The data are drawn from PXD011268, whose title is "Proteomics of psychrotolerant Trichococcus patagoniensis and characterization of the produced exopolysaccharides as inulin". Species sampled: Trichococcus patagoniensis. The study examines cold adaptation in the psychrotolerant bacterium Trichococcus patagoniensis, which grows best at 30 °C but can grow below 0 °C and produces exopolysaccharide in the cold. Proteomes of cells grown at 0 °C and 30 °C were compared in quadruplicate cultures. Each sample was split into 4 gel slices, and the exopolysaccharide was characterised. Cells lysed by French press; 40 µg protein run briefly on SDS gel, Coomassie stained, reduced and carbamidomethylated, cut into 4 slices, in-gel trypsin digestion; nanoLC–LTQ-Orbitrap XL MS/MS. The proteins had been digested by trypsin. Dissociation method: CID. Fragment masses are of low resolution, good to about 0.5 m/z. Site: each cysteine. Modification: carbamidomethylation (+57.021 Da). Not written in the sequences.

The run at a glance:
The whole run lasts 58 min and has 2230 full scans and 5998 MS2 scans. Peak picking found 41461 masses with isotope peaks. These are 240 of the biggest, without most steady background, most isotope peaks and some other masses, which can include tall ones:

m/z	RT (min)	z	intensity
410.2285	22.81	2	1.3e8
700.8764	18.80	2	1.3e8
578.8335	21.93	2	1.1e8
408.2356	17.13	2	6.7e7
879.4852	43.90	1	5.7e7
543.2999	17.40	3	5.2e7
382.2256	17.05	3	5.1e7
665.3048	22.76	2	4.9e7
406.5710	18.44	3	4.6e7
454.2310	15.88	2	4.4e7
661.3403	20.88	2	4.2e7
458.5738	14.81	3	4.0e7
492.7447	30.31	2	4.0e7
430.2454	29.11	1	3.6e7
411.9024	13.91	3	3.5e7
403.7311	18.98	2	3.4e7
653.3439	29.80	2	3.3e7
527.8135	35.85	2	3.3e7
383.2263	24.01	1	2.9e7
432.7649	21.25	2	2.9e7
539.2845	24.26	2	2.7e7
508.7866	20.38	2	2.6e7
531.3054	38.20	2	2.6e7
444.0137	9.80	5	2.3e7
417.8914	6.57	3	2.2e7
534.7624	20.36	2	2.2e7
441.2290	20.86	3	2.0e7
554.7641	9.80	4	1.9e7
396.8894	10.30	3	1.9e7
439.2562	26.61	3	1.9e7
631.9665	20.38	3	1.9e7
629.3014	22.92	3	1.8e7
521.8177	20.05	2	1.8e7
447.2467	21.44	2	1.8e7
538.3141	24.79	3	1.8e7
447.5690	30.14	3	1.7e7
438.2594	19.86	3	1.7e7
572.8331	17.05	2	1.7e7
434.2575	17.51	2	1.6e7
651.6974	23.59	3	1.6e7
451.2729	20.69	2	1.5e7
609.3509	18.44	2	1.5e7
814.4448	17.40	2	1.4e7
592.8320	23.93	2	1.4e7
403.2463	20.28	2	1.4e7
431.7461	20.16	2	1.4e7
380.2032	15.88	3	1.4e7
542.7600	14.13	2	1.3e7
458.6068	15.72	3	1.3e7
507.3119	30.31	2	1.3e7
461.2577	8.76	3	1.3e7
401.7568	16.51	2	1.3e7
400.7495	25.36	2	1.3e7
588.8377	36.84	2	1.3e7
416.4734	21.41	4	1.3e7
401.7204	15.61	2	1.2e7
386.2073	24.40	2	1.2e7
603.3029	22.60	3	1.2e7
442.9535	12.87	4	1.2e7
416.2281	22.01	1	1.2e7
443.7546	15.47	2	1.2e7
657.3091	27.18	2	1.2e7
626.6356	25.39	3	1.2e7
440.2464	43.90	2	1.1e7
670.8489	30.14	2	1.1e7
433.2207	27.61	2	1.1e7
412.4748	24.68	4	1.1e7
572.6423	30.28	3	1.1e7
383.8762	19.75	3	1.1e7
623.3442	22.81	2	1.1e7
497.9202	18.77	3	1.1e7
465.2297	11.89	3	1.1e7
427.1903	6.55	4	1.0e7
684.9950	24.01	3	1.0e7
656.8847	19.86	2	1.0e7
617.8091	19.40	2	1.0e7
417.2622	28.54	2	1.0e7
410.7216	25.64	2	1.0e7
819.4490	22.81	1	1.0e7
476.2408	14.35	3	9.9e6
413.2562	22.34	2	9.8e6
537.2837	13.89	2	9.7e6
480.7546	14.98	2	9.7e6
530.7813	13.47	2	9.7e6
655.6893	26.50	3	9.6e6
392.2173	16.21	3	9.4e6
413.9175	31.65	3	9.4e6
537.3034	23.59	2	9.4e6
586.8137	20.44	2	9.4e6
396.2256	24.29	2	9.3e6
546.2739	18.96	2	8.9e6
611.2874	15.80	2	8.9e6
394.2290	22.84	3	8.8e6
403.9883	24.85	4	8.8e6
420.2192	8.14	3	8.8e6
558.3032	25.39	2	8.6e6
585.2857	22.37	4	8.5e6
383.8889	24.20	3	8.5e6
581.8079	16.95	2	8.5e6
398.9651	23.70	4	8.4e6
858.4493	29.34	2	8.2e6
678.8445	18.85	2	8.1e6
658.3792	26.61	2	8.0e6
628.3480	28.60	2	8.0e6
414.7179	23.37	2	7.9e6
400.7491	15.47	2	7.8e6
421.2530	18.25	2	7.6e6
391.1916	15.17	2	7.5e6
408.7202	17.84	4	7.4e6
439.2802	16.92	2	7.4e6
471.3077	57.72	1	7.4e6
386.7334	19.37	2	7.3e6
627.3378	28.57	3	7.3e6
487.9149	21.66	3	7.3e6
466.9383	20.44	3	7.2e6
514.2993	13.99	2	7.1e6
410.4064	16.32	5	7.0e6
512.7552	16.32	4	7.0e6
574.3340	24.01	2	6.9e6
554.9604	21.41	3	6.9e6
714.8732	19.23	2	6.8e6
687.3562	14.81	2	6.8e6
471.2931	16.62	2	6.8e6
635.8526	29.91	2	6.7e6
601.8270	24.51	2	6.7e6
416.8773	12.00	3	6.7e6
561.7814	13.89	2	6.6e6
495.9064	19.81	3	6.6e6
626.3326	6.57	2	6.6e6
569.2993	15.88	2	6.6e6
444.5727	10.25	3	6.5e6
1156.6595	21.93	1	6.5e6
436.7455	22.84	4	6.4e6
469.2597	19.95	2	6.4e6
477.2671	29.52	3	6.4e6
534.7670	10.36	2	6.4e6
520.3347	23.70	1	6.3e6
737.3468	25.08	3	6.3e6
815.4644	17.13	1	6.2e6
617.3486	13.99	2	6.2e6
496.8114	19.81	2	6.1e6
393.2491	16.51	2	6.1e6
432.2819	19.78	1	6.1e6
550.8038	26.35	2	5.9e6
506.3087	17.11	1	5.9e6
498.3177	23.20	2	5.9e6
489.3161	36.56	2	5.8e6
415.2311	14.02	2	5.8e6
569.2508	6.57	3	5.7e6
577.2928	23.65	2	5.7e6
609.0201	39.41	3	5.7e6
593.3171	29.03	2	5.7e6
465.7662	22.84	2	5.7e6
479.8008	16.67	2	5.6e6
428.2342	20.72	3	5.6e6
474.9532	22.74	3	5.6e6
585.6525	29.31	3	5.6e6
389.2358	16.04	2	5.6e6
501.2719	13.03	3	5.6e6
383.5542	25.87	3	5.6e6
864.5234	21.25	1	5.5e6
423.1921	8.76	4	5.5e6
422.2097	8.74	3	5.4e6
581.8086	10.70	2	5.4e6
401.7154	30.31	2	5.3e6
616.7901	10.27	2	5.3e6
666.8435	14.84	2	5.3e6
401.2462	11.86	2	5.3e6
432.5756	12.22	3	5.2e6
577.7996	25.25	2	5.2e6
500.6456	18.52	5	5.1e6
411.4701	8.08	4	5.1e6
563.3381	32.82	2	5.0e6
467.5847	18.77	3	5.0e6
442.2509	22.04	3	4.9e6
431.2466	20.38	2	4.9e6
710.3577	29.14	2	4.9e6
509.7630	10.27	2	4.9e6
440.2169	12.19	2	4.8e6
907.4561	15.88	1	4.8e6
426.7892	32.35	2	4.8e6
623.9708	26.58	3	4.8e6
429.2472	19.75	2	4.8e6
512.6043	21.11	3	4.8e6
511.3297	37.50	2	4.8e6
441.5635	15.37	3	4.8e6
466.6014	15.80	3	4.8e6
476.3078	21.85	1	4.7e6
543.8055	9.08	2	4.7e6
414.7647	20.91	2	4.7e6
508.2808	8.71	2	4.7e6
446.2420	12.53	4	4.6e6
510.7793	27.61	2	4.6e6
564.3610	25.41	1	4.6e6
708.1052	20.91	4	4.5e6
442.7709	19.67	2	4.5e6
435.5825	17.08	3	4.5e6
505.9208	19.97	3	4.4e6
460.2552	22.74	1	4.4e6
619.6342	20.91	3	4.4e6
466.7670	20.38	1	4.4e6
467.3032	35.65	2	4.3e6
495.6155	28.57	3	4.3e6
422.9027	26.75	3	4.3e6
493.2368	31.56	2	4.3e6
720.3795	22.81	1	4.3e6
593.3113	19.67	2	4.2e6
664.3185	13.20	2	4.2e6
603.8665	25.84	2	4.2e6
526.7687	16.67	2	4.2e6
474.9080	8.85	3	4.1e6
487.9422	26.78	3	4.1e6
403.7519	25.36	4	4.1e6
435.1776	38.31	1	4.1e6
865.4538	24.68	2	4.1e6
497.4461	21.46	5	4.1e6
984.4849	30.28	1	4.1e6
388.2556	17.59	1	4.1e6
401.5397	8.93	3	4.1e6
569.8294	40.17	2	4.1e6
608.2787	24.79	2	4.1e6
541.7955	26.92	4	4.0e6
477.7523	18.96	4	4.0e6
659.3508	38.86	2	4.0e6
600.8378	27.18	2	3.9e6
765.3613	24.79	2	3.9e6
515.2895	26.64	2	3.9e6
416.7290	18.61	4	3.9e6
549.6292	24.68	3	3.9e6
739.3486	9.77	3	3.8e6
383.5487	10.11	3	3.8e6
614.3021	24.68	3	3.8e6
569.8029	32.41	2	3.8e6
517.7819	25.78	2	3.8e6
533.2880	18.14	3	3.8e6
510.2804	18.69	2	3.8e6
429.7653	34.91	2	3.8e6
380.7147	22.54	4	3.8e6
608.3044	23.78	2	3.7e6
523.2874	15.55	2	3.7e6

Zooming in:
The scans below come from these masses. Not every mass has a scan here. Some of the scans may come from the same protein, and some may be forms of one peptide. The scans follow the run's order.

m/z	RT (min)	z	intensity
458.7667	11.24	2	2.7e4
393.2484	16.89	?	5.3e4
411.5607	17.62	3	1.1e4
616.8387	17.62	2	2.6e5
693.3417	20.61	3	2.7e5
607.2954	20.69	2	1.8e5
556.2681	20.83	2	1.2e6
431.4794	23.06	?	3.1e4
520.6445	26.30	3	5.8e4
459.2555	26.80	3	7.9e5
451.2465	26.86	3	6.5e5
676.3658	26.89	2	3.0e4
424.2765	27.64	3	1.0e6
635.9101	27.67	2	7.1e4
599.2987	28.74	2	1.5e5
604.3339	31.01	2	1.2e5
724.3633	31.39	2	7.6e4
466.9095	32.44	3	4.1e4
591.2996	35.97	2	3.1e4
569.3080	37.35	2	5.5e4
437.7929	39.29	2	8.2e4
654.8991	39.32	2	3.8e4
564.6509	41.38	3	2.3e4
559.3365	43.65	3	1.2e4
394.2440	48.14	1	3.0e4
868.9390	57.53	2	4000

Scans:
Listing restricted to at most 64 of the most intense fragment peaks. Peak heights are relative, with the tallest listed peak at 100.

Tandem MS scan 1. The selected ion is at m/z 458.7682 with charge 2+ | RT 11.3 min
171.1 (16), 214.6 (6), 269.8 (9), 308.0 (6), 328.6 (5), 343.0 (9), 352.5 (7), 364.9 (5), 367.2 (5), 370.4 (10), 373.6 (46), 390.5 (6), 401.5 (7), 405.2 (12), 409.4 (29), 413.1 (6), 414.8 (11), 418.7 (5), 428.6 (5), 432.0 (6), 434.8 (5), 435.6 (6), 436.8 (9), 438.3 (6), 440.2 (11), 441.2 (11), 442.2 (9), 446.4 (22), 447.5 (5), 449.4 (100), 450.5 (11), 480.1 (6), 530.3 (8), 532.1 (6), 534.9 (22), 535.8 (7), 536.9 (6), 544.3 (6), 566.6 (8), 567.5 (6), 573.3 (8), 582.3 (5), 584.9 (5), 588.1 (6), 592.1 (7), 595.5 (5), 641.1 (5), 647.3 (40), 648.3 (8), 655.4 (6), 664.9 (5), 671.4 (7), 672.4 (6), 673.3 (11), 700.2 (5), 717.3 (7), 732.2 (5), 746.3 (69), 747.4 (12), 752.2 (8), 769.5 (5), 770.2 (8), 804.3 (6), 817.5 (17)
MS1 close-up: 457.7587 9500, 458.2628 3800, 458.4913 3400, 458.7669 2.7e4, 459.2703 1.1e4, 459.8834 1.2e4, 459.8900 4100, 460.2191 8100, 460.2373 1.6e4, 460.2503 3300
Assignment: VAVYHTVK (confidence 0.65)
From: Phosphate acyltransferase (plsX, A0A2T5IAE9), if the peptide is right
Labelled peaks: b2 (171.1); y6(2+) (373.6); a4 (405.2); y7(2+) (409.4); precursor-H2O(2+) (449.4); y5 (647.3); y5 13C (648.3); b6 (671.4); y6 (746.3); y6 13C (747.4); y7 (817.5)

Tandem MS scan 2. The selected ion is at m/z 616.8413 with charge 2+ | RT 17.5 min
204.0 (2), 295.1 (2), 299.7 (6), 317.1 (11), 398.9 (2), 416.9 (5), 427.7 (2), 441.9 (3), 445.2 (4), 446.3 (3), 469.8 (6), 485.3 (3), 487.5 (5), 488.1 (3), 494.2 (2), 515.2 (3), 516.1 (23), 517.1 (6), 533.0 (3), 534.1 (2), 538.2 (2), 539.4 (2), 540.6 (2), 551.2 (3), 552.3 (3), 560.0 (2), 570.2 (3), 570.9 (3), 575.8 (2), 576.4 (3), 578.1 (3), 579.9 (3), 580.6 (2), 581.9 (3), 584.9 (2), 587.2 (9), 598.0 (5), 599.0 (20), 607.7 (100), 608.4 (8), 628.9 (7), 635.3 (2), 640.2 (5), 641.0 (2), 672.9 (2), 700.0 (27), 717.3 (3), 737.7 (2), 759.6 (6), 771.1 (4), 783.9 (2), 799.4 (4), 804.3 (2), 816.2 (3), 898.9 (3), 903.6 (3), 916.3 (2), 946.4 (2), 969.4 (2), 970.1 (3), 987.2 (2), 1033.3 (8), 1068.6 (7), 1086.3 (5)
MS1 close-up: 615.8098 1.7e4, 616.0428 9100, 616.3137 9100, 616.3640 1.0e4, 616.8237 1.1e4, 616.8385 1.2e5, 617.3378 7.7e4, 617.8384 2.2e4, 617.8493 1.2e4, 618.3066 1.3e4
Assignment: QASM[+15.9949]VLAAQAVK (confidence 0.99)
From: Phosphate acyltransferase (plsX, A0A2T5IAE9)
Labelled peaks: y3 (317.1); b4-NH3 (416.9); y4 (445.2); y5 or b5-NH3 (516.1); b5 (533.0); y6-NH3 (570.2); y6 (587.2); precursor-H2O(2+) (607.7); y7 or b7-NH3 (700.0); b7 (717.3); b8-NH3 (771.1); y8 (799.4); b9 (916.3); b10 (987.2); y10 (1033.3)

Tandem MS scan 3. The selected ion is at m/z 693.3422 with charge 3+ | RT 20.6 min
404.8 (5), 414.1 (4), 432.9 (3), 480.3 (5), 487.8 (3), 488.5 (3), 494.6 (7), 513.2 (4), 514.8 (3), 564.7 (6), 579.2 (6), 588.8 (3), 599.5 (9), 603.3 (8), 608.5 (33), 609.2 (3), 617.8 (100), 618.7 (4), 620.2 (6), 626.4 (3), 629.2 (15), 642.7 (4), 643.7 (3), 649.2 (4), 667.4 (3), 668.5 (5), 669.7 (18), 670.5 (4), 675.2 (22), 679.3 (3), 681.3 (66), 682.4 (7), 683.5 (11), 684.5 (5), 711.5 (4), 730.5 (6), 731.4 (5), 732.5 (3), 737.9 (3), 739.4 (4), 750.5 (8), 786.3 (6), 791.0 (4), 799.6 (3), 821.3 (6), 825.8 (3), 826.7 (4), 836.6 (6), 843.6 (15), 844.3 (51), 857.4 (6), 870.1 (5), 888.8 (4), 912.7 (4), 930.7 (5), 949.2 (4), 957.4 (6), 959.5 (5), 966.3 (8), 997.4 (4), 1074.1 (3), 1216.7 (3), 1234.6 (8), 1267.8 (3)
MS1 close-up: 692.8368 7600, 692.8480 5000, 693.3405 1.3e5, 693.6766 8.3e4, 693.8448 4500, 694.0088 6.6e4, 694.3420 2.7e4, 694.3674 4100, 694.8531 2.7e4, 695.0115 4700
Assignment: SDEKSPTVPSTQNQVDFAK (confidence 0.99)
From: Peptidase T (pepT, A0A2T5ILM0)
Labelled peaks: y4 (480.3); b10(2+) (514.8); y5 (579.2); y11(2+) (617.8); b12(2+) (629.2); y12(2+) (667.4); b14(2+) (750.5); y7 (821.3); b8 (844.3); b16(2+) (857.4); b18(2+) (966.3); y11 (1234.6)

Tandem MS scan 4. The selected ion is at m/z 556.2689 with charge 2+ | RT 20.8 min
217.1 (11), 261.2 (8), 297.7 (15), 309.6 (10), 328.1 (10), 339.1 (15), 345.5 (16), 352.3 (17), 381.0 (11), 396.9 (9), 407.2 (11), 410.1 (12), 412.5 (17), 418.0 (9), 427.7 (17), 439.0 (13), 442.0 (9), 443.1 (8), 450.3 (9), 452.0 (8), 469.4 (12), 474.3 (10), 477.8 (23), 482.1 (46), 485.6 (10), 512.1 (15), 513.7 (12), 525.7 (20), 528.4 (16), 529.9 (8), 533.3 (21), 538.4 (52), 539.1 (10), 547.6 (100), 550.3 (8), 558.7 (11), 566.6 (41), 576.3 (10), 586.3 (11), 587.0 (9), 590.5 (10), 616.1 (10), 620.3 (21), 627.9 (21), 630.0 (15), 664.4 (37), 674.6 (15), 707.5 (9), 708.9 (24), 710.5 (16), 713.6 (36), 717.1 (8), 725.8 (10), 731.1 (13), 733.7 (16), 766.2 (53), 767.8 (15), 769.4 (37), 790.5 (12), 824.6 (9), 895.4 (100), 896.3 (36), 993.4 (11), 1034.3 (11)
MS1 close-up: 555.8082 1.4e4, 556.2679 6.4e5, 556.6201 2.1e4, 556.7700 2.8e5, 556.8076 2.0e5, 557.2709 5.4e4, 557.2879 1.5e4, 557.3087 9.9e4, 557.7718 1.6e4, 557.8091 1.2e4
Assignment: TDEGGGITSFK (confidence 0.99)
From: 6-phosphogluconolactonase (C8U37_105129, A0A2T5IN36)
Labelled peaks: b2 (217.1); b3-H2O (328.1); y3 (381.0); b5-H2O (442.0); y4 (482.1); precursor-H2O(2+) (547.6); b7 (630.0); b8 (731.1); y8 (766.2); y9 (895.4); y9 13C (896.3)

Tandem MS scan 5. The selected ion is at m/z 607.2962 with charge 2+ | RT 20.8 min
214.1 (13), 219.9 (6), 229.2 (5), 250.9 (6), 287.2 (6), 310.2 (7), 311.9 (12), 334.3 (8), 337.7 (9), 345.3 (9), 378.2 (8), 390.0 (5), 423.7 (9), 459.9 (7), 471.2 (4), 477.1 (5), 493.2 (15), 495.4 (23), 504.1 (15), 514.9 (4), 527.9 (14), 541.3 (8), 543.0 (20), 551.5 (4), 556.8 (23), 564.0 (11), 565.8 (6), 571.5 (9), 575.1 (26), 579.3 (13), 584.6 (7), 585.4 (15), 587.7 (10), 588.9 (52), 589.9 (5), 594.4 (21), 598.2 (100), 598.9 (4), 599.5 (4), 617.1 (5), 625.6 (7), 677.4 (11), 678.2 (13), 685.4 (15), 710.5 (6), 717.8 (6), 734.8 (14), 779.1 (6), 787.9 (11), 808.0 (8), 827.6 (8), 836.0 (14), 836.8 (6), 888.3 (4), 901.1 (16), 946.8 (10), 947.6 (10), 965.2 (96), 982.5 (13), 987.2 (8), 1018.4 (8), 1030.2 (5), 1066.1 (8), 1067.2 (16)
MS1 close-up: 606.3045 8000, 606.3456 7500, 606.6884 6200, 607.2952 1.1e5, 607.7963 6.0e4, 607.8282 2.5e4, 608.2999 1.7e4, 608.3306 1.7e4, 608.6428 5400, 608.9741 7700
Assignment: TM[+15.9949]EGTAM[+15.9949]SLLK (confidence 0.98)
From: Phosphate acyltransferase (plsX, A0A2T5IAE9)
Labelled peaks: y7(2+) (390.0); y4 (459.9); y10(2+) (556.8); b6-H2O (588.9); b6-H2O 13C (589.9); precursor-H2O(2+) (598.2); y6 (678.2); y7 (779.1); y8 (836.0); y9 (965.2); b10 (1067.2)

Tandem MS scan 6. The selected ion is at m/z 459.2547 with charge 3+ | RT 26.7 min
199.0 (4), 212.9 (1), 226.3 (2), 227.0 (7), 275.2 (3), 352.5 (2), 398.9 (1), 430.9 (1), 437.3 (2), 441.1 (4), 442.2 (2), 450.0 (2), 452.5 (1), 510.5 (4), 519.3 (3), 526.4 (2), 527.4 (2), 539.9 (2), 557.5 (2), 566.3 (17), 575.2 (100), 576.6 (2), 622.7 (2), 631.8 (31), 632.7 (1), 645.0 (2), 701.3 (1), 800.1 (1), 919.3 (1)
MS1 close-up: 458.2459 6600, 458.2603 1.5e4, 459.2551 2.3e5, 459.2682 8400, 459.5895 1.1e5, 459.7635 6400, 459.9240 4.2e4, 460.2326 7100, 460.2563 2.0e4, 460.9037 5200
Assignment: ILETPFVGEDKK (confidence 0.99)
From: Probable endonuclease 4 (nfo, A0A2T5IKC3)
Labelled peaks: b2 (227.0); y2 (275.2); y4 (519.3); y10-H2O(2+) (566.3); y10(2+) (575.2); y11-H2O(2+) (622.7); y11(2+) (631.8)

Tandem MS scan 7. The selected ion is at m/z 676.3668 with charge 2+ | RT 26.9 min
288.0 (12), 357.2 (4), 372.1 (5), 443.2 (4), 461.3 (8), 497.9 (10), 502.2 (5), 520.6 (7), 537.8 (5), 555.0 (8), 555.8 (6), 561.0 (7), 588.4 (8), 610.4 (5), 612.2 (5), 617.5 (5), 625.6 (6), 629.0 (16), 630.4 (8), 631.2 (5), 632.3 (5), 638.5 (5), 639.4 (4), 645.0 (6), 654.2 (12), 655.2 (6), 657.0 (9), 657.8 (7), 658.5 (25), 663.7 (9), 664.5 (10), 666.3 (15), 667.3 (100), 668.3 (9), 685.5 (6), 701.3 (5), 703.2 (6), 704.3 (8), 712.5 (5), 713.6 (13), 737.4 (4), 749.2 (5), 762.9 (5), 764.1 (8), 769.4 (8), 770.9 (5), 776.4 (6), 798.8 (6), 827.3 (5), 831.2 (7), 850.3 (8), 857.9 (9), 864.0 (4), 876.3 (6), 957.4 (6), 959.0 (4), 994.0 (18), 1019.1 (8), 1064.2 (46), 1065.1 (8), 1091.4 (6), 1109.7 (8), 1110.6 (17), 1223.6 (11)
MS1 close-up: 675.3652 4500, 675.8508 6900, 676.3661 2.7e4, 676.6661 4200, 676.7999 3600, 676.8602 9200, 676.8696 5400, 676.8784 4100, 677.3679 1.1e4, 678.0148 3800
Assignment: KLFLSDSSADIR (confidence 0.99)
From: Tyrosine--tRNA ligase (tyrS, A0A2T5IPC6)
Labelled peaks: y2 (288.0); b3-NH3 (372.1); b4 (502.2); y10(2+) (555.8); y11(2+) (612.2); precursor-H2O(2+) (667.3); b6 (704.3); b10 (1064.2); b10 13C (1065.1); y10 (1110.6); y11 (1223.6)

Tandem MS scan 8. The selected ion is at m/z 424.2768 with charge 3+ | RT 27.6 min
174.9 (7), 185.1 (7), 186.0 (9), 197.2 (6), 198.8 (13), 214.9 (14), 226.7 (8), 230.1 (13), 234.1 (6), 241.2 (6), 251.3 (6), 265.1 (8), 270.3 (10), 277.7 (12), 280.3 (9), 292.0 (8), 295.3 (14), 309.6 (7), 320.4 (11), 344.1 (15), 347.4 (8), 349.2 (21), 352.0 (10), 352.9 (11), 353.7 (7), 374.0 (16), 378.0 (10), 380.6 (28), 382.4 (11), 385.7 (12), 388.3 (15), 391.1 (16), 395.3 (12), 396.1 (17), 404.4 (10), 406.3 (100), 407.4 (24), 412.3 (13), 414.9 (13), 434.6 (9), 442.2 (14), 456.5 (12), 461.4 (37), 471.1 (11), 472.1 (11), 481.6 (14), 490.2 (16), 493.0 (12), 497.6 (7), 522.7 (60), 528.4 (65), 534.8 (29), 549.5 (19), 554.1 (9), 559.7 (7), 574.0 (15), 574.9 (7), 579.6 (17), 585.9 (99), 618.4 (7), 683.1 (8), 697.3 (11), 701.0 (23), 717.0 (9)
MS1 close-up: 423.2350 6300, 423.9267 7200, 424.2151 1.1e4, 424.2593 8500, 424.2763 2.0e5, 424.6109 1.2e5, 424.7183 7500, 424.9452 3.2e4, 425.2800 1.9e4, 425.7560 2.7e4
Assignment: LIKTQLLSGGLK (confidence 0.98)
From: Phosphate acyltransferase (plsX, A0A2T5IAE9)
Labelled peaks: y7(2+) (344.1); b6(2+) (349.2); y4 (374.0); b7(2+) (406.3); y5 (461.4); y10(2+) (522.7); b6 (697.3)

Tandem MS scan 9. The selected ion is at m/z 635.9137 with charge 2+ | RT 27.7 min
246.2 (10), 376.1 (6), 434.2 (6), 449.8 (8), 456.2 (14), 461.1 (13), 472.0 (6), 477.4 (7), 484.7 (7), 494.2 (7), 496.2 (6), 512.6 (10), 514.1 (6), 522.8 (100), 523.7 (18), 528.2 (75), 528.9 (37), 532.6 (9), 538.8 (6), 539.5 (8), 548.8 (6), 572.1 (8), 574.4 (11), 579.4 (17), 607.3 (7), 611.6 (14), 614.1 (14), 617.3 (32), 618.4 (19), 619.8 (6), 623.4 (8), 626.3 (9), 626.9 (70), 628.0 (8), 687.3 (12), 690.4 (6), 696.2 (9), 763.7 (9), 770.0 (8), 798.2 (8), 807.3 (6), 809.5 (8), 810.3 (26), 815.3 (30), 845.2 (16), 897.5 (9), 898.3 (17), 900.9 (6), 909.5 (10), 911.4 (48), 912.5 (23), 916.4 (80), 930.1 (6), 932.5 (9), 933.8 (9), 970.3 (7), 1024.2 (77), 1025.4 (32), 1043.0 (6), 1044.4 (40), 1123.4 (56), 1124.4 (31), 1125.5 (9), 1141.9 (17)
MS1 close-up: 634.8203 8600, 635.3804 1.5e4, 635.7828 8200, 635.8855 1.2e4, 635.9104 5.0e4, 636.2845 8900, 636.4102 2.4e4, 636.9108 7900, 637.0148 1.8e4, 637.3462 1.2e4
Assignment: LIKTQLLSGGLK (confidence 0.99)
From: Phosphate acyltransferase (plsX, A0A2T5IAE9)
Labelled peaks: b4 (456.2); y5 (461.1); y10(2+) (522.8); y6 (574.4); y11(2+) (579.4); precursor-H2O(2+) (626.9); y7 (687.3); b7 (810.3); y8 (815.3); b8 (897.5); y9-H2O (898.3); y9 (916.4); y10 (1044.4)

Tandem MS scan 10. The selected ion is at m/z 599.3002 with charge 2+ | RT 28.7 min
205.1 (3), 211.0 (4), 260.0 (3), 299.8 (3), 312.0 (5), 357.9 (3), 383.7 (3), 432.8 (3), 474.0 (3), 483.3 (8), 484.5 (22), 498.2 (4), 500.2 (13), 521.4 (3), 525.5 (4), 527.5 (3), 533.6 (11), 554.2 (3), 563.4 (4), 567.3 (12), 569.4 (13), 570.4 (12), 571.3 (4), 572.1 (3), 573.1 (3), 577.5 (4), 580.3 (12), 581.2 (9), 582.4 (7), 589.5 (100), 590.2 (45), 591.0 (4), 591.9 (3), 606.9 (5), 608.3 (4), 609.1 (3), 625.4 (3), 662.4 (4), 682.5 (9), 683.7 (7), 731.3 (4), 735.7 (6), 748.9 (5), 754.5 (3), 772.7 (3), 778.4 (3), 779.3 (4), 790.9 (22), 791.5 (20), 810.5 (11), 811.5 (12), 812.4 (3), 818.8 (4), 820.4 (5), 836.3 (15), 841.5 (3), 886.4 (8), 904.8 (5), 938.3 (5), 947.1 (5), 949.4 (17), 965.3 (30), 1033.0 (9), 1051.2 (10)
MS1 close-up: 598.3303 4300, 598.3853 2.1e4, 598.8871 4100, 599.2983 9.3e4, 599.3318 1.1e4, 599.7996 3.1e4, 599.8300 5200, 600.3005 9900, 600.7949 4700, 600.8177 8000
Compared with scan 5, the neutral mass is about 15.99 Da lighter. Shared peaks include scan 5's y7, y8 and y9. Moved by the same mass: that scan's b10 to 1051.2.
Assignment: TMEGTAM[+15.9949]SLLK (confidence 0.98)
From: Phosphate acyltransferase (plsX, A0A2T5IAE9)
Labelled peaks: y2 (260.0); y7 (779.3); y8 (836.3); b9 (938.3); y9 (965.3); b10 (1051.2)

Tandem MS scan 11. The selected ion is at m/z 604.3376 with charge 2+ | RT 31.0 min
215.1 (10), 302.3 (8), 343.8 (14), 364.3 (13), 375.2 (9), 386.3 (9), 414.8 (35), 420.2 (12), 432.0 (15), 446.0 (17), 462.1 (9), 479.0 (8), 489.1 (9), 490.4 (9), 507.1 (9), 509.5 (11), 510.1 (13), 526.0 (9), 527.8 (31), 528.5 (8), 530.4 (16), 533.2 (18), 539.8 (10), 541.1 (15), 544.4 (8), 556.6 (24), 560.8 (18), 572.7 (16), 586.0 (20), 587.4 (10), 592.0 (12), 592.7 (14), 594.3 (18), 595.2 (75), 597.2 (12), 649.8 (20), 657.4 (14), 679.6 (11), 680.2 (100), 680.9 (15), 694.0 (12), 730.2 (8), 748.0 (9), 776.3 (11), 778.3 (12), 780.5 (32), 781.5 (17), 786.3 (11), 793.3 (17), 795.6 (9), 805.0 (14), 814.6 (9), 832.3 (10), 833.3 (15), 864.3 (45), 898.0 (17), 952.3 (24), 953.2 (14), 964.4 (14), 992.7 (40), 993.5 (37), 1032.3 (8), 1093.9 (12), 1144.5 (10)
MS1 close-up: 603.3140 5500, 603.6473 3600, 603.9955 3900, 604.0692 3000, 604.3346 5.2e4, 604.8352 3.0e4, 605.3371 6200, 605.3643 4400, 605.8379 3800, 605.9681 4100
Assignment: ITEALFTGEVK (confidence 0.99)
From: Tyrosine--tRNA ligase (tyrS, A0A2T5IPC6)
Labelled peaks: b2 (215.1); y3 (375.2); b4 (414.8); y4 (432.0); b5-H2O (510.1); b5 (528.5); y5 (533.2); precursor-H2O(2+) (595.2); y6 (680.2); b7 (776.3); y7 (793.3); b8 (833.3); y8 (864.3); y9 (993.5)

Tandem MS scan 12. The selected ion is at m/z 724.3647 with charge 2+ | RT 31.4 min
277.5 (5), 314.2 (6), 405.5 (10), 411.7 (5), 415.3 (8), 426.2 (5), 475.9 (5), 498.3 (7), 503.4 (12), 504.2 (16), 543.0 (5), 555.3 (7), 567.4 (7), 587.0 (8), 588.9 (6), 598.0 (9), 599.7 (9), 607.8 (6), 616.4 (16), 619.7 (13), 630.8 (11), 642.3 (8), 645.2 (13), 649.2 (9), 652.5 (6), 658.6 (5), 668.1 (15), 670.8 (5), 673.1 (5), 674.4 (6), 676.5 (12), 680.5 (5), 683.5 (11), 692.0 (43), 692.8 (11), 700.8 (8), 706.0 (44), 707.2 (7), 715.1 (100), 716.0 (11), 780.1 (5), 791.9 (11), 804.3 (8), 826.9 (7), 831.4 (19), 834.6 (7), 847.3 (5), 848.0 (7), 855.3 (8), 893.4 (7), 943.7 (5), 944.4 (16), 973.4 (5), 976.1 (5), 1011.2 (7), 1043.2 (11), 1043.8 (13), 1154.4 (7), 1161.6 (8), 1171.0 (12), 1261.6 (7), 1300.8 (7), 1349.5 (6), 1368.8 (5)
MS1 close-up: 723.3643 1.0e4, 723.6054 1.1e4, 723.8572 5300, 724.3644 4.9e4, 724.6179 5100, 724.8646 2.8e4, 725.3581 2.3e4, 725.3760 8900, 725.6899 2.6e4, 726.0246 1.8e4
Assignment: M[+15.9949]EQVLYLGSYTK (confidence 0.99)
From: 6-phosphogluconolactonase (C8U37_105129, A0A2T5IN36)
Labelled peaks: y4 (498.3); b4 (504.2); y5 (555.3); y6 (668.1); precursor-H2O(2+) (715.1); b6 (780.1); y7 (831.4); b7 (893.4); y8 (944.4); y9 (1043.8); y11 (1300.8)

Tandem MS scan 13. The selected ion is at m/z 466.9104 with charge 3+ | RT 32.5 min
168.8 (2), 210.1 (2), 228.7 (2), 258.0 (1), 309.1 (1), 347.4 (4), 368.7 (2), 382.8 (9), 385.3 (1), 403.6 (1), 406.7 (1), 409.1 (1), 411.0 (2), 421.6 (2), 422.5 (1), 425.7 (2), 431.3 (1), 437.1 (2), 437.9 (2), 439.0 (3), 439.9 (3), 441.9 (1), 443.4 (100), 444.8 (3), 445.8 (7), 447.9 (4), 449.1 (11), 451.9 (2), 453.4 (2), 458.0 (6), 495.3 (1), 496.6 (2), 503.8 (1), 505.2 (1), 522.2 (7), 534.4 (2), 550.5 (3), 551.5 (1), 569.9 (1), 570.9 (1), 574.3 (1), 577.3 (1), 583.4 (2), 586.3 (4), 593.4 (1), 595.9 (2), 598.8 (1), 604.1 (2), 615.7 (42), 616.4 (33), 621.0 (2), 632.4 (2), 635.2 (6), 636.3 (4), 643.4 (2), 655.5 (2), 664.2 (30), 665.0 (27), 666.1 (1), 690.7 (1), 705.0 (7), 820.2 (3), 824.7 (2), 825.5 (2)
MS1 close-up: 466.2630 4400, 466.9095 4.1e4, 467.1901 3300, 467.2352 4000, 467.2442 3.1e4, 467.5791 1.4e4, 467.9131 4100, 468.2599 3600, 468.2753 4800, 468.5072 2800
Assignment: APYRFELDM[+15.9949]LK (confidence 0.99)
From: Probable endonuclease 4 (nfo, A0A2T5IKC3)
Labelled peaks: y6(2+) or b6(2+) (382.8); b7(2+) (439.0); y10(3+) (443.4); y4 (522.2); y9(2+) (615.7); y10(2+) (664.2)

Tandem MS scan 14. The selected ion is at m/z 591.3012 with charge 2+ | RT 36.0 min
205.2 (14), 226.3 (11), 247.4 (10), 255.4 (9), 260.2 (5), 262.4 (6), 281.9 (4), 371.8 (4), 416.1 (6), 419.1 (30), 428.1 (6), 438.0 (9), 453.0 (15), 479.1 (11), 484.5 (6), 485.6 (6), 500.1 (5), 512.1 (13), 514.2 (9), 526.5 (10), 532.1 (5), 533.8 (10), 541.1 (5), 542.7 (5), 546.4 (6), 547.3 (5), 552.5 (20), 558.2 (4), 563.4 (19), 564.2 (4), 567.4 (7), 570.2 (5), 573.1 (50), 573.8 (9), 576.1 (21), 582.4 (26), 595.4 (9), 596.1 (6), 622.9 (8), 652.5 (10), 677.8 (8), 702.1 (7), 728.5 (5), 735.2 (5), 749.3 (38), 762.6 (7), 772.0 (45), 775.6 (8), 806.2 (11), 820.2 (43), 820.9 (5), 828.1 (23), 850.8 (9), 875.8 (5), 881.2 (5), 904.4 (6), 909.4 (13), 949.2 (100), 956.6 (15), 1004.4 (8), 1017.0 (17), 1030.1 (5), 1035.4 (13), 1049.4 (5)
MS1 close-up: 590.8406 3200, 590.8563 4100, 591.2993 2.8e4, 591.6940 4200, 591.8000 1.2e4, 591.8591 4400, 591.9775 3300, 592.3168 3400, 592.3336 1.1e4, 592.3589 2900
Relative to scan 10, this peptide measures about 16.00 Da lighter. The peaks in common include scan 10's y2. Shifted by that mass: scan 10's b10 to 1035.4, y8 to 820.2, y9 to 949.2.
Assignment: TMEGTAMSLLK (confidence 0.95)
From: Phosphate acyltransferase (plsX, A0A2T5IAE9)
Labelled peaks: y2 (260.2); b4 (419.1); b6-H2O (573.1); precursor-H2O(2+) (582.4); y8 (820.2); b9-H2O (904.4); y9 (949.2); b10 (1035.4)

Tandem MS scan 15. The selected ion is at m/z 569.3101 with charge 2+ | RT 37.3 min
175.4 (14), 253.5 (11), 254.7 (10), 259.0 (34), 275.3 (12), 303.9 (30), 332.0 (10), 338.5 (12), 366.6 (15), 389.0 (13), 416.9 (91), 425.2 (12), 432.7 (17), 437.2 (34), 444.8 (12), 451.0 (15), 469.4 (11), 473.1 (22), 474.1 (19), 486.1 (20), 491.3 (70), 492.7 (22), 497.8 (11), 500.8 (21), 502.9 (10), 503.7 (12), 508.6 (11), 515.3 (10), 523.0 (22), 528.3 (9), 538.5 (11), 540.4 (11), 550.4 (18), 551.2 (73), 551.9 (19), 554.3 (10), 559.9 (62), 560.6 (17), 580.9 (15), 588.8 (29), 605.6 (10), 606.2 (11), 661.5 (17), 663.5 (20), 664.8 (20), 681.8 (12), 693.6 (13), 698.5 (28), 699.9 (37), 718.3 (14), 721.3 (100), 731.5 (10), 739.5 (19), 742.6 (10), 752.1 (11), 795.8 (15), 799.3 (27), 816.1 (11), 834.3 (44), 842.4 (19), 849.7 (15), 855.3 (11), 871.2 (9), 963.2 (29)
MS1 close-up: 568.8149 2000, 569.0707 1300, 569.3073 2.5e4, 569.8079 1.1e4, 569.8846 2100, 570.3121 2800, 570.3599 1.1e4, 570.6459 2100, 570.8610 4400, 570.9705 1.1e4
Assignment: GVFLGNEVFR (confidence 0.99)
From: Heme chaperone HemW (C8U37_107100, A0A2T5ILM3)
Labelled peaks: b3 (303.9); a4 (389.0); b4 (416.9); y8(2+) (491.3); precursor-H2O(2+) (559.9); y6 (721.3); b8-NH3 (799.3); y7 (834.3)

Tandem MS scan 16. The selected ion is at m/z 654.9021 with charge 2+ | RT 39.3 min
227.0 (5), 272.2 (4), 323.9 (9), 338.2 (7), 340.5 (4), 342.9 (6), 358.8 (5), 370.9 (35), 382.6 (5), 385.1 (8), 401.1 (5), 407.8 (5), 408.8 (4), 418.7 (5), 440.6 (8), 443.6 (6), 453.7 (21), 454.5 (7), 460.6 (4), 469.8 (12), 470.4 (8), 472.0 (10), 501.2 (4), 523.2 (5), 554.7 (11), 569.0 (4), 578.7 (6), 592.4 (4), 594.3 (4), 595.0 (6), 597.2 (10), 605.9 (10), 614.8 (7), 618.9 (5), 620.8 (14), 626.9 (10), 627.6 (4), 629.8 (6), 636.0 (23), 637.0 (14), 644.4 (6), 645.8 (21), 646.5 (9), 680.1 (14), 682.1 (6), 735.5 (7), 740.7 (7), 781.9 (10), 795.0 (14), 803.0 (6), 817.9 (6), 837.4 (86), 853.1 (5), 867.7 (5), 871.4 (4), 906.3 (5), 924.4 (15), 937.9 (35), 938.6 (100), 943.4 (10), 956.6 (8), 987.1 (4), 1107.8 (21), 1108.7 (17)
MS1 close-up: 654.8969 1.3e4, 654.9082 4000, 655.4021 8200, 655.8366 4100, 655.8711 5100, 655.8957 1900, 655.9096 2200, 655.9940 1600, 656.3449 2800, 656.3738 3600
Assignment: SLGITPIIEPIR (confidence 0.99)
From: Peptidase T (pepT, A0A2T5ILM0)
Labelled peaks: b4 or y6(2+) (370.9); y3 (385.1); y8(2+) (469.8); b5 (472.0); y10(2+) (554.7); b6 (569.0); precursor-H2O(2+) (645.8); b7 (682.1); y7 (837.4); b9-H2O (906.3); b9 (924.4); y8 (938.6)

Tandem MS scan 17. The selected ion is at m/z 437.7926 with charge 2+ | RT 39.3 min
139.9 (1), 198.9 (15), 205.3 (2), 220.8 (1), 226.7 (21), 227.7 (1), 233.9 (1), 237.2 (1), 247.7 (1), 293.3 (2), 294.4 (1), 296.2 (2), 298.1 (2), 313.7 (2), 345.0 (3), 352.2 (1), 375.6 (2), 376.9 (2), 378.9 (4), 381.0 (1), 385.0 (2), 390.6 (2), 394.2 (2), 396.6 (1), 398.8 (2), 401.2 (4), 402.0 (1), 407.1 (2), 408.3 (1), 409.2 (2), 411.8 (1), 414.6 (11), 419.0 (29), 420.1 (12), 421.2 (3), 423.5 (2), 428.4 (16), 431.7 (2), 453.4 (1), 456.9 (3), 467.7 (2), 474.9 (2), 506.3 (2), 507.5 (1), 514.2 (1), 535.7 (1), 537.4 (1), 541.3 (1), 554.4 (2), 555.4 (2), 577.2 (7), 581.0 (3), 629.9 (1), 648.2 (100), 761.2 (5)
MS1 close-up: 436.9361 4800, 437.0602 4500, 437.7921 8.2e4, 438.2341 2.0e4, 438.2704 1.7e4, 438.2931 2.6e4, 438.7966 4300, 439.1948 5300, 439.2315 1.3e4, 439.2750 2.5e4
Assignment: ILAAVLFK (confidence 0.99)
From: Xaa-Pro aminopeptidase (C8U37_109116, A0A2T5IKK4)
Labelled peaks: a2 (198.9); b2 (226.7); b3 (298.1); precursor-H2O(2+) (428.4); y5 (577.2); b6 (581.0); y6 (648.2); y7 (761.2)

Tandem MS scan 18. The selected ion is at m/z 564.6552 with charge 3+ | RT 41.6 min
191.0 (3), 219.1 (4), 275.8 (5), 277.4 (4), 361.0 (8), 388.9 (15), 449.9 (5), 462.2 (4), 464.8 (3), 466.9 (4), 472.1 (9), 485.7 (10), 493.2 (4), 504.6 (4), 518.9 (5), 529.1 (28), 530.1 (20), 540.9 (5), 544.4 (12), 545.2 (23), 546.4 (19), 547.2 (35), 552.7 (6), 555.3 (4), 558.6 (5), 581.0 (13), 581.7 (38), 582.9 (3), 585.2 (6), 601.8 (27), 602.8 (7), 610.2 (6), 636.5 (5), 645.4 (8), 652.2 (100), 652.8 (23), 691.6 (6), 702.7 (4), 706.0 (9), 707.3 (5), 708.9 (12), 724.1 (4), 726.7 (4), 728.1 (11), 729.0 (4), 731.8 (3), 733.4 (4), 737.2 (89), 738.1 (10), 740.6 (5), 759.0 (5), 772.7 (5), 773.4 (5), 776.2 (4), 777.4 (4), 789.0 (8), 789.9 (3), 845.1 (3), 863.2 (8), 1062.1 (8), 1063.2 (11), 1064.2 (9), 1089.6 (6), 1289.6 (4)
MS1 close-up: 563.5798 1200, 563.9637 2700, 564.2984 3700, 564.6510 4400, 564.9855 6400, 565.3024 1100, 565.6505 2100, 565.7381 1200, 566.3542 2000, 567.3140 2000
Assignment: AFGLTIPLM[+15.9949]LKADGTK (confidence 0.90)
From: Tyrosine--tRNA ligase (tyrS, A0A2T5IPC6)
Labelled peaks: b2 (219.1); b9-H2O(2+) or b5-H2O (472.1); y10(2+) (545.2); y11(2+) or b11(2+) (601.8); y12(2+) (652.2); y13(2+) (708.9); y14(2+) (737.2); b15(2+) (773.4); y10 (1089.6)

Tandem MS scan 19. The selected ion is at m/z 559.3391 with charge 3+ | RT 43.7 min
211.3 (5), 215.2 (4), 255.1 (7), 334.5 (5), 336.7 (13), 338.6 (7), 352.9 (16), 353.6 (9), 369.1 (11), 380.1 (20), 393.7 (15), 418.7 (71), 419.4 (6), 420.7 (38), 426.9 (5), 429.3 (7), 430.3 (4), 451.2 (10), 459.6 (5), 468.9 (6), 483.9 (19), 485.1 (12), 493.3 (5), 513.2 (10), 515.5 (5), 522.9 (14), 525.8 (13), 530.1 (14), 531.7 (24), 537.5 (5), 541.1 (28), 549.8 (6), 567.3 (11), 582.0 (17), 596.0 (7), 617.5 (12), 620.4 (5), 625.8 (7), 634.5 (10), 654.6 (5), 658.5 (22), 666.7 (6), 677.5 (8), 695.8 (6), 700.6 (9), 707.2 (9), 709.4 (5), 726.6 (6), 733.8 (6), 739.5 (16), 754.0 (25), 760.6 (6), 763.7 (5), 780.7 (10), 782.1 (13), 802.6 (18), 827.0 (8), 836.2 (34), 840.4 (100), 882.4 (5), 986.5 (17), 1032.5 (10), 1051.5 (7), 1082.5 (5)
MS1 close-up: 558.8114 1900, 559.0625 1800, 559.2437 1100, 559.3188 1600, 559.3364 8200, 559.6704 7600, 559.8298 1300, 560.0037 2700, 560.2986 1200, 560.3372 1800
Assignment: GIDRPGLMPILPVIGK (confidence 0.99)
From: Phosphate acyltransferase (plsX, A0A2T5IAE9)
Labelled peaks: y8(2+) (418.7); b8(2+) (420.7); y5 (513.2); b10(2+) (525.8); y10(2+) (541.1); b7 (709.4); y7 (739.5); y8 (836.2); b8 (840.4); b10-H2O (1032.5)

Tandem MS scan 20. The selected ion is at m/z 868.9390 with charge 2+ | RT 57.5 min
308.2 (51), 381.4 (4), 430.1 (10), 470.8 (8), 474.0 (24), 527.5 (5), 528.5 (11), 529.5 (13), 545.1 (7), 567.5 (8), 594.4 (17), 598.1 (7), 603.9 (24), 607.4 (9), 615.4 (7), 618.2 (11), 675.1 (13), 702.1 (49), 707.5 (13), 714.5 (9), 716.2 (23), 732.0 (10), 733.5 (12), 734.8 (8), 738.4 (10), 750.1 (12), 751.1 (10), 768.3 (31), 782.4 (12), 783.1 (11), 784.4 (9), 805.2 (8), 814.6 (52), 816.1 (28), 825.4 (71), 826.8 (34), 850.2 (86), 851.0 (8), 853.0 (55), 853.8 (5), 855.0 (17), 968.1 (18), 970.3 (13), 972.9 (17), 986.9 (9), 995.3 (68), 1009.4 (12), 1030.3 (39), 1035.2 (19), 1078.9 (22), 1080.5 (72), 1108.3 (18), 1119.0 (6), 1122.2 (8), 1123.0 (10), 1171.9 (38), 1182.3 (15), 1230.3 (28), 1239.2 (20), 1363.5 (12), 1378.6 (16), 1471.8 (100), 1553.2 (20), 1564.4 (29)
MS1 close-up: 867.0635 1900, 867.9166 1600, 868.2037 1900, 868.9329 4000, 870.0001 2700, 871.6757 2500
Assignment: not identified

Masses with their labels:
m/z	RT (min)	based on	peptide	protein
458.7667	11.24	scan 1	VAVYHTVK (uncertain)	plsX, if the peptide is right
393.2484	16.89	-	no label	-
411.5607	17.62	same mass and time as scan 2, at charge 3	QASM[+15.9949]VLAAQAVK	plsX
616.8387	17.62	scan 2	QASM[+15.9949]VLAAQAVK	plsX
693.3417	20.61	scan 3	SDEKSPTVPSTQNQVDFAK	pepT
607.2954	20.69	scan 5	TM[+15.9949]EGTAM[+15.9949]SLLK	plsX
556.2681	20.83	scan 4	TDEGGGITSFK	6-phosphogluconolactonase (A0A2T5IN36)
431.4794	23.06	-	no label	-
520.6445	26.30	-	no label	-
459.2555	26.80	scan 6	ILETPFVGEDKK	nfo
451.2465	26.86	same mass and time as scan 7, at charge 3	KLFLSDSSADIR	tyrS
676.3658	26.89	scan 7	KLFLSDSSADIR	tyrS
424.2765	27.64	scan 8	LIKTQLLSGGLK	plsX
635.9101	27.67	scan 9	LIKTQLLSGGLK	plsX
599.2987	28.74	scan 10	TMEGTAM[+15.9949]SLLK	plsX
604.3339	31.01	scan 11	ITEALFTGEVK	tyrS
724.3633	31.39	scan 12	M[+15.9949]EQVLYLGSYTK	6-phosphogluconolactonase (A0A2T5IN36)
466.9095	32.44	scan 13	APYRFELDM[+15.9949]LK	nfo
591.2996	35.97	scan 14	TMEGTAMSLLK	plsX
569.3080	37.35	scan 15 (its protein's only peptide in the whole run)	GVFLGNEVFR	Heme chaperone HemW (A0A2T5ILM3) (rests on one peptide)
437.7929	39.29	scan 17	ILAAVLFK	Xaa-Pro aminopeptidase (A0A2T5IKK4)
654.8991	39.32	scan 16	SLGITPIIEPIR	pepT
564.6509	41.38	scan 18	AFGLTIPLM[+15.9949]LKADGTK	tyrS
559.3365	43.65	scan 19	GIDRPGLMPILPVIGK	plsX
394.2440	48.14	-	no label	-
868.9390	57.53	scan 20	no label	-

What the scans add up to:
- Scans 2, 5, 8, 9, 10, 14 and 19: 4 peptides of Phosphate acyltransferase (plsX, A0A2T5IAE9). These scans cover residues 80-91, 120-135 and 239-261 of its 346 residues. Scan 1 may belong here too.
- Scans 3 and 16: 2 peptides of Peptidase T (pepT, A0A2T5ILM0). These scans cover residues 19-37 and 345-356 of its 413 residues.
- Scans 4 and 12: 2 peptides of 6-phosphogluconolactonase (C8U37_105129, A0A2T5IN36). These scans cover residues 1-12 and 60-70 of its 343 residues.
- Scans 6 and 13: 2 peptides of Probable endonuclease 4 (nfo, A0A2T5IKC3). These scans cover residues 248-259 and 263-273 of its 288 residues.
- Scans 7, 11 and 18: 3 peptides of Tyrosine--tRNA ligase (tyrS, A0A2T5IPC6). These scans cover residues 107-118, 215-230 and 318-328 of its 420 residues.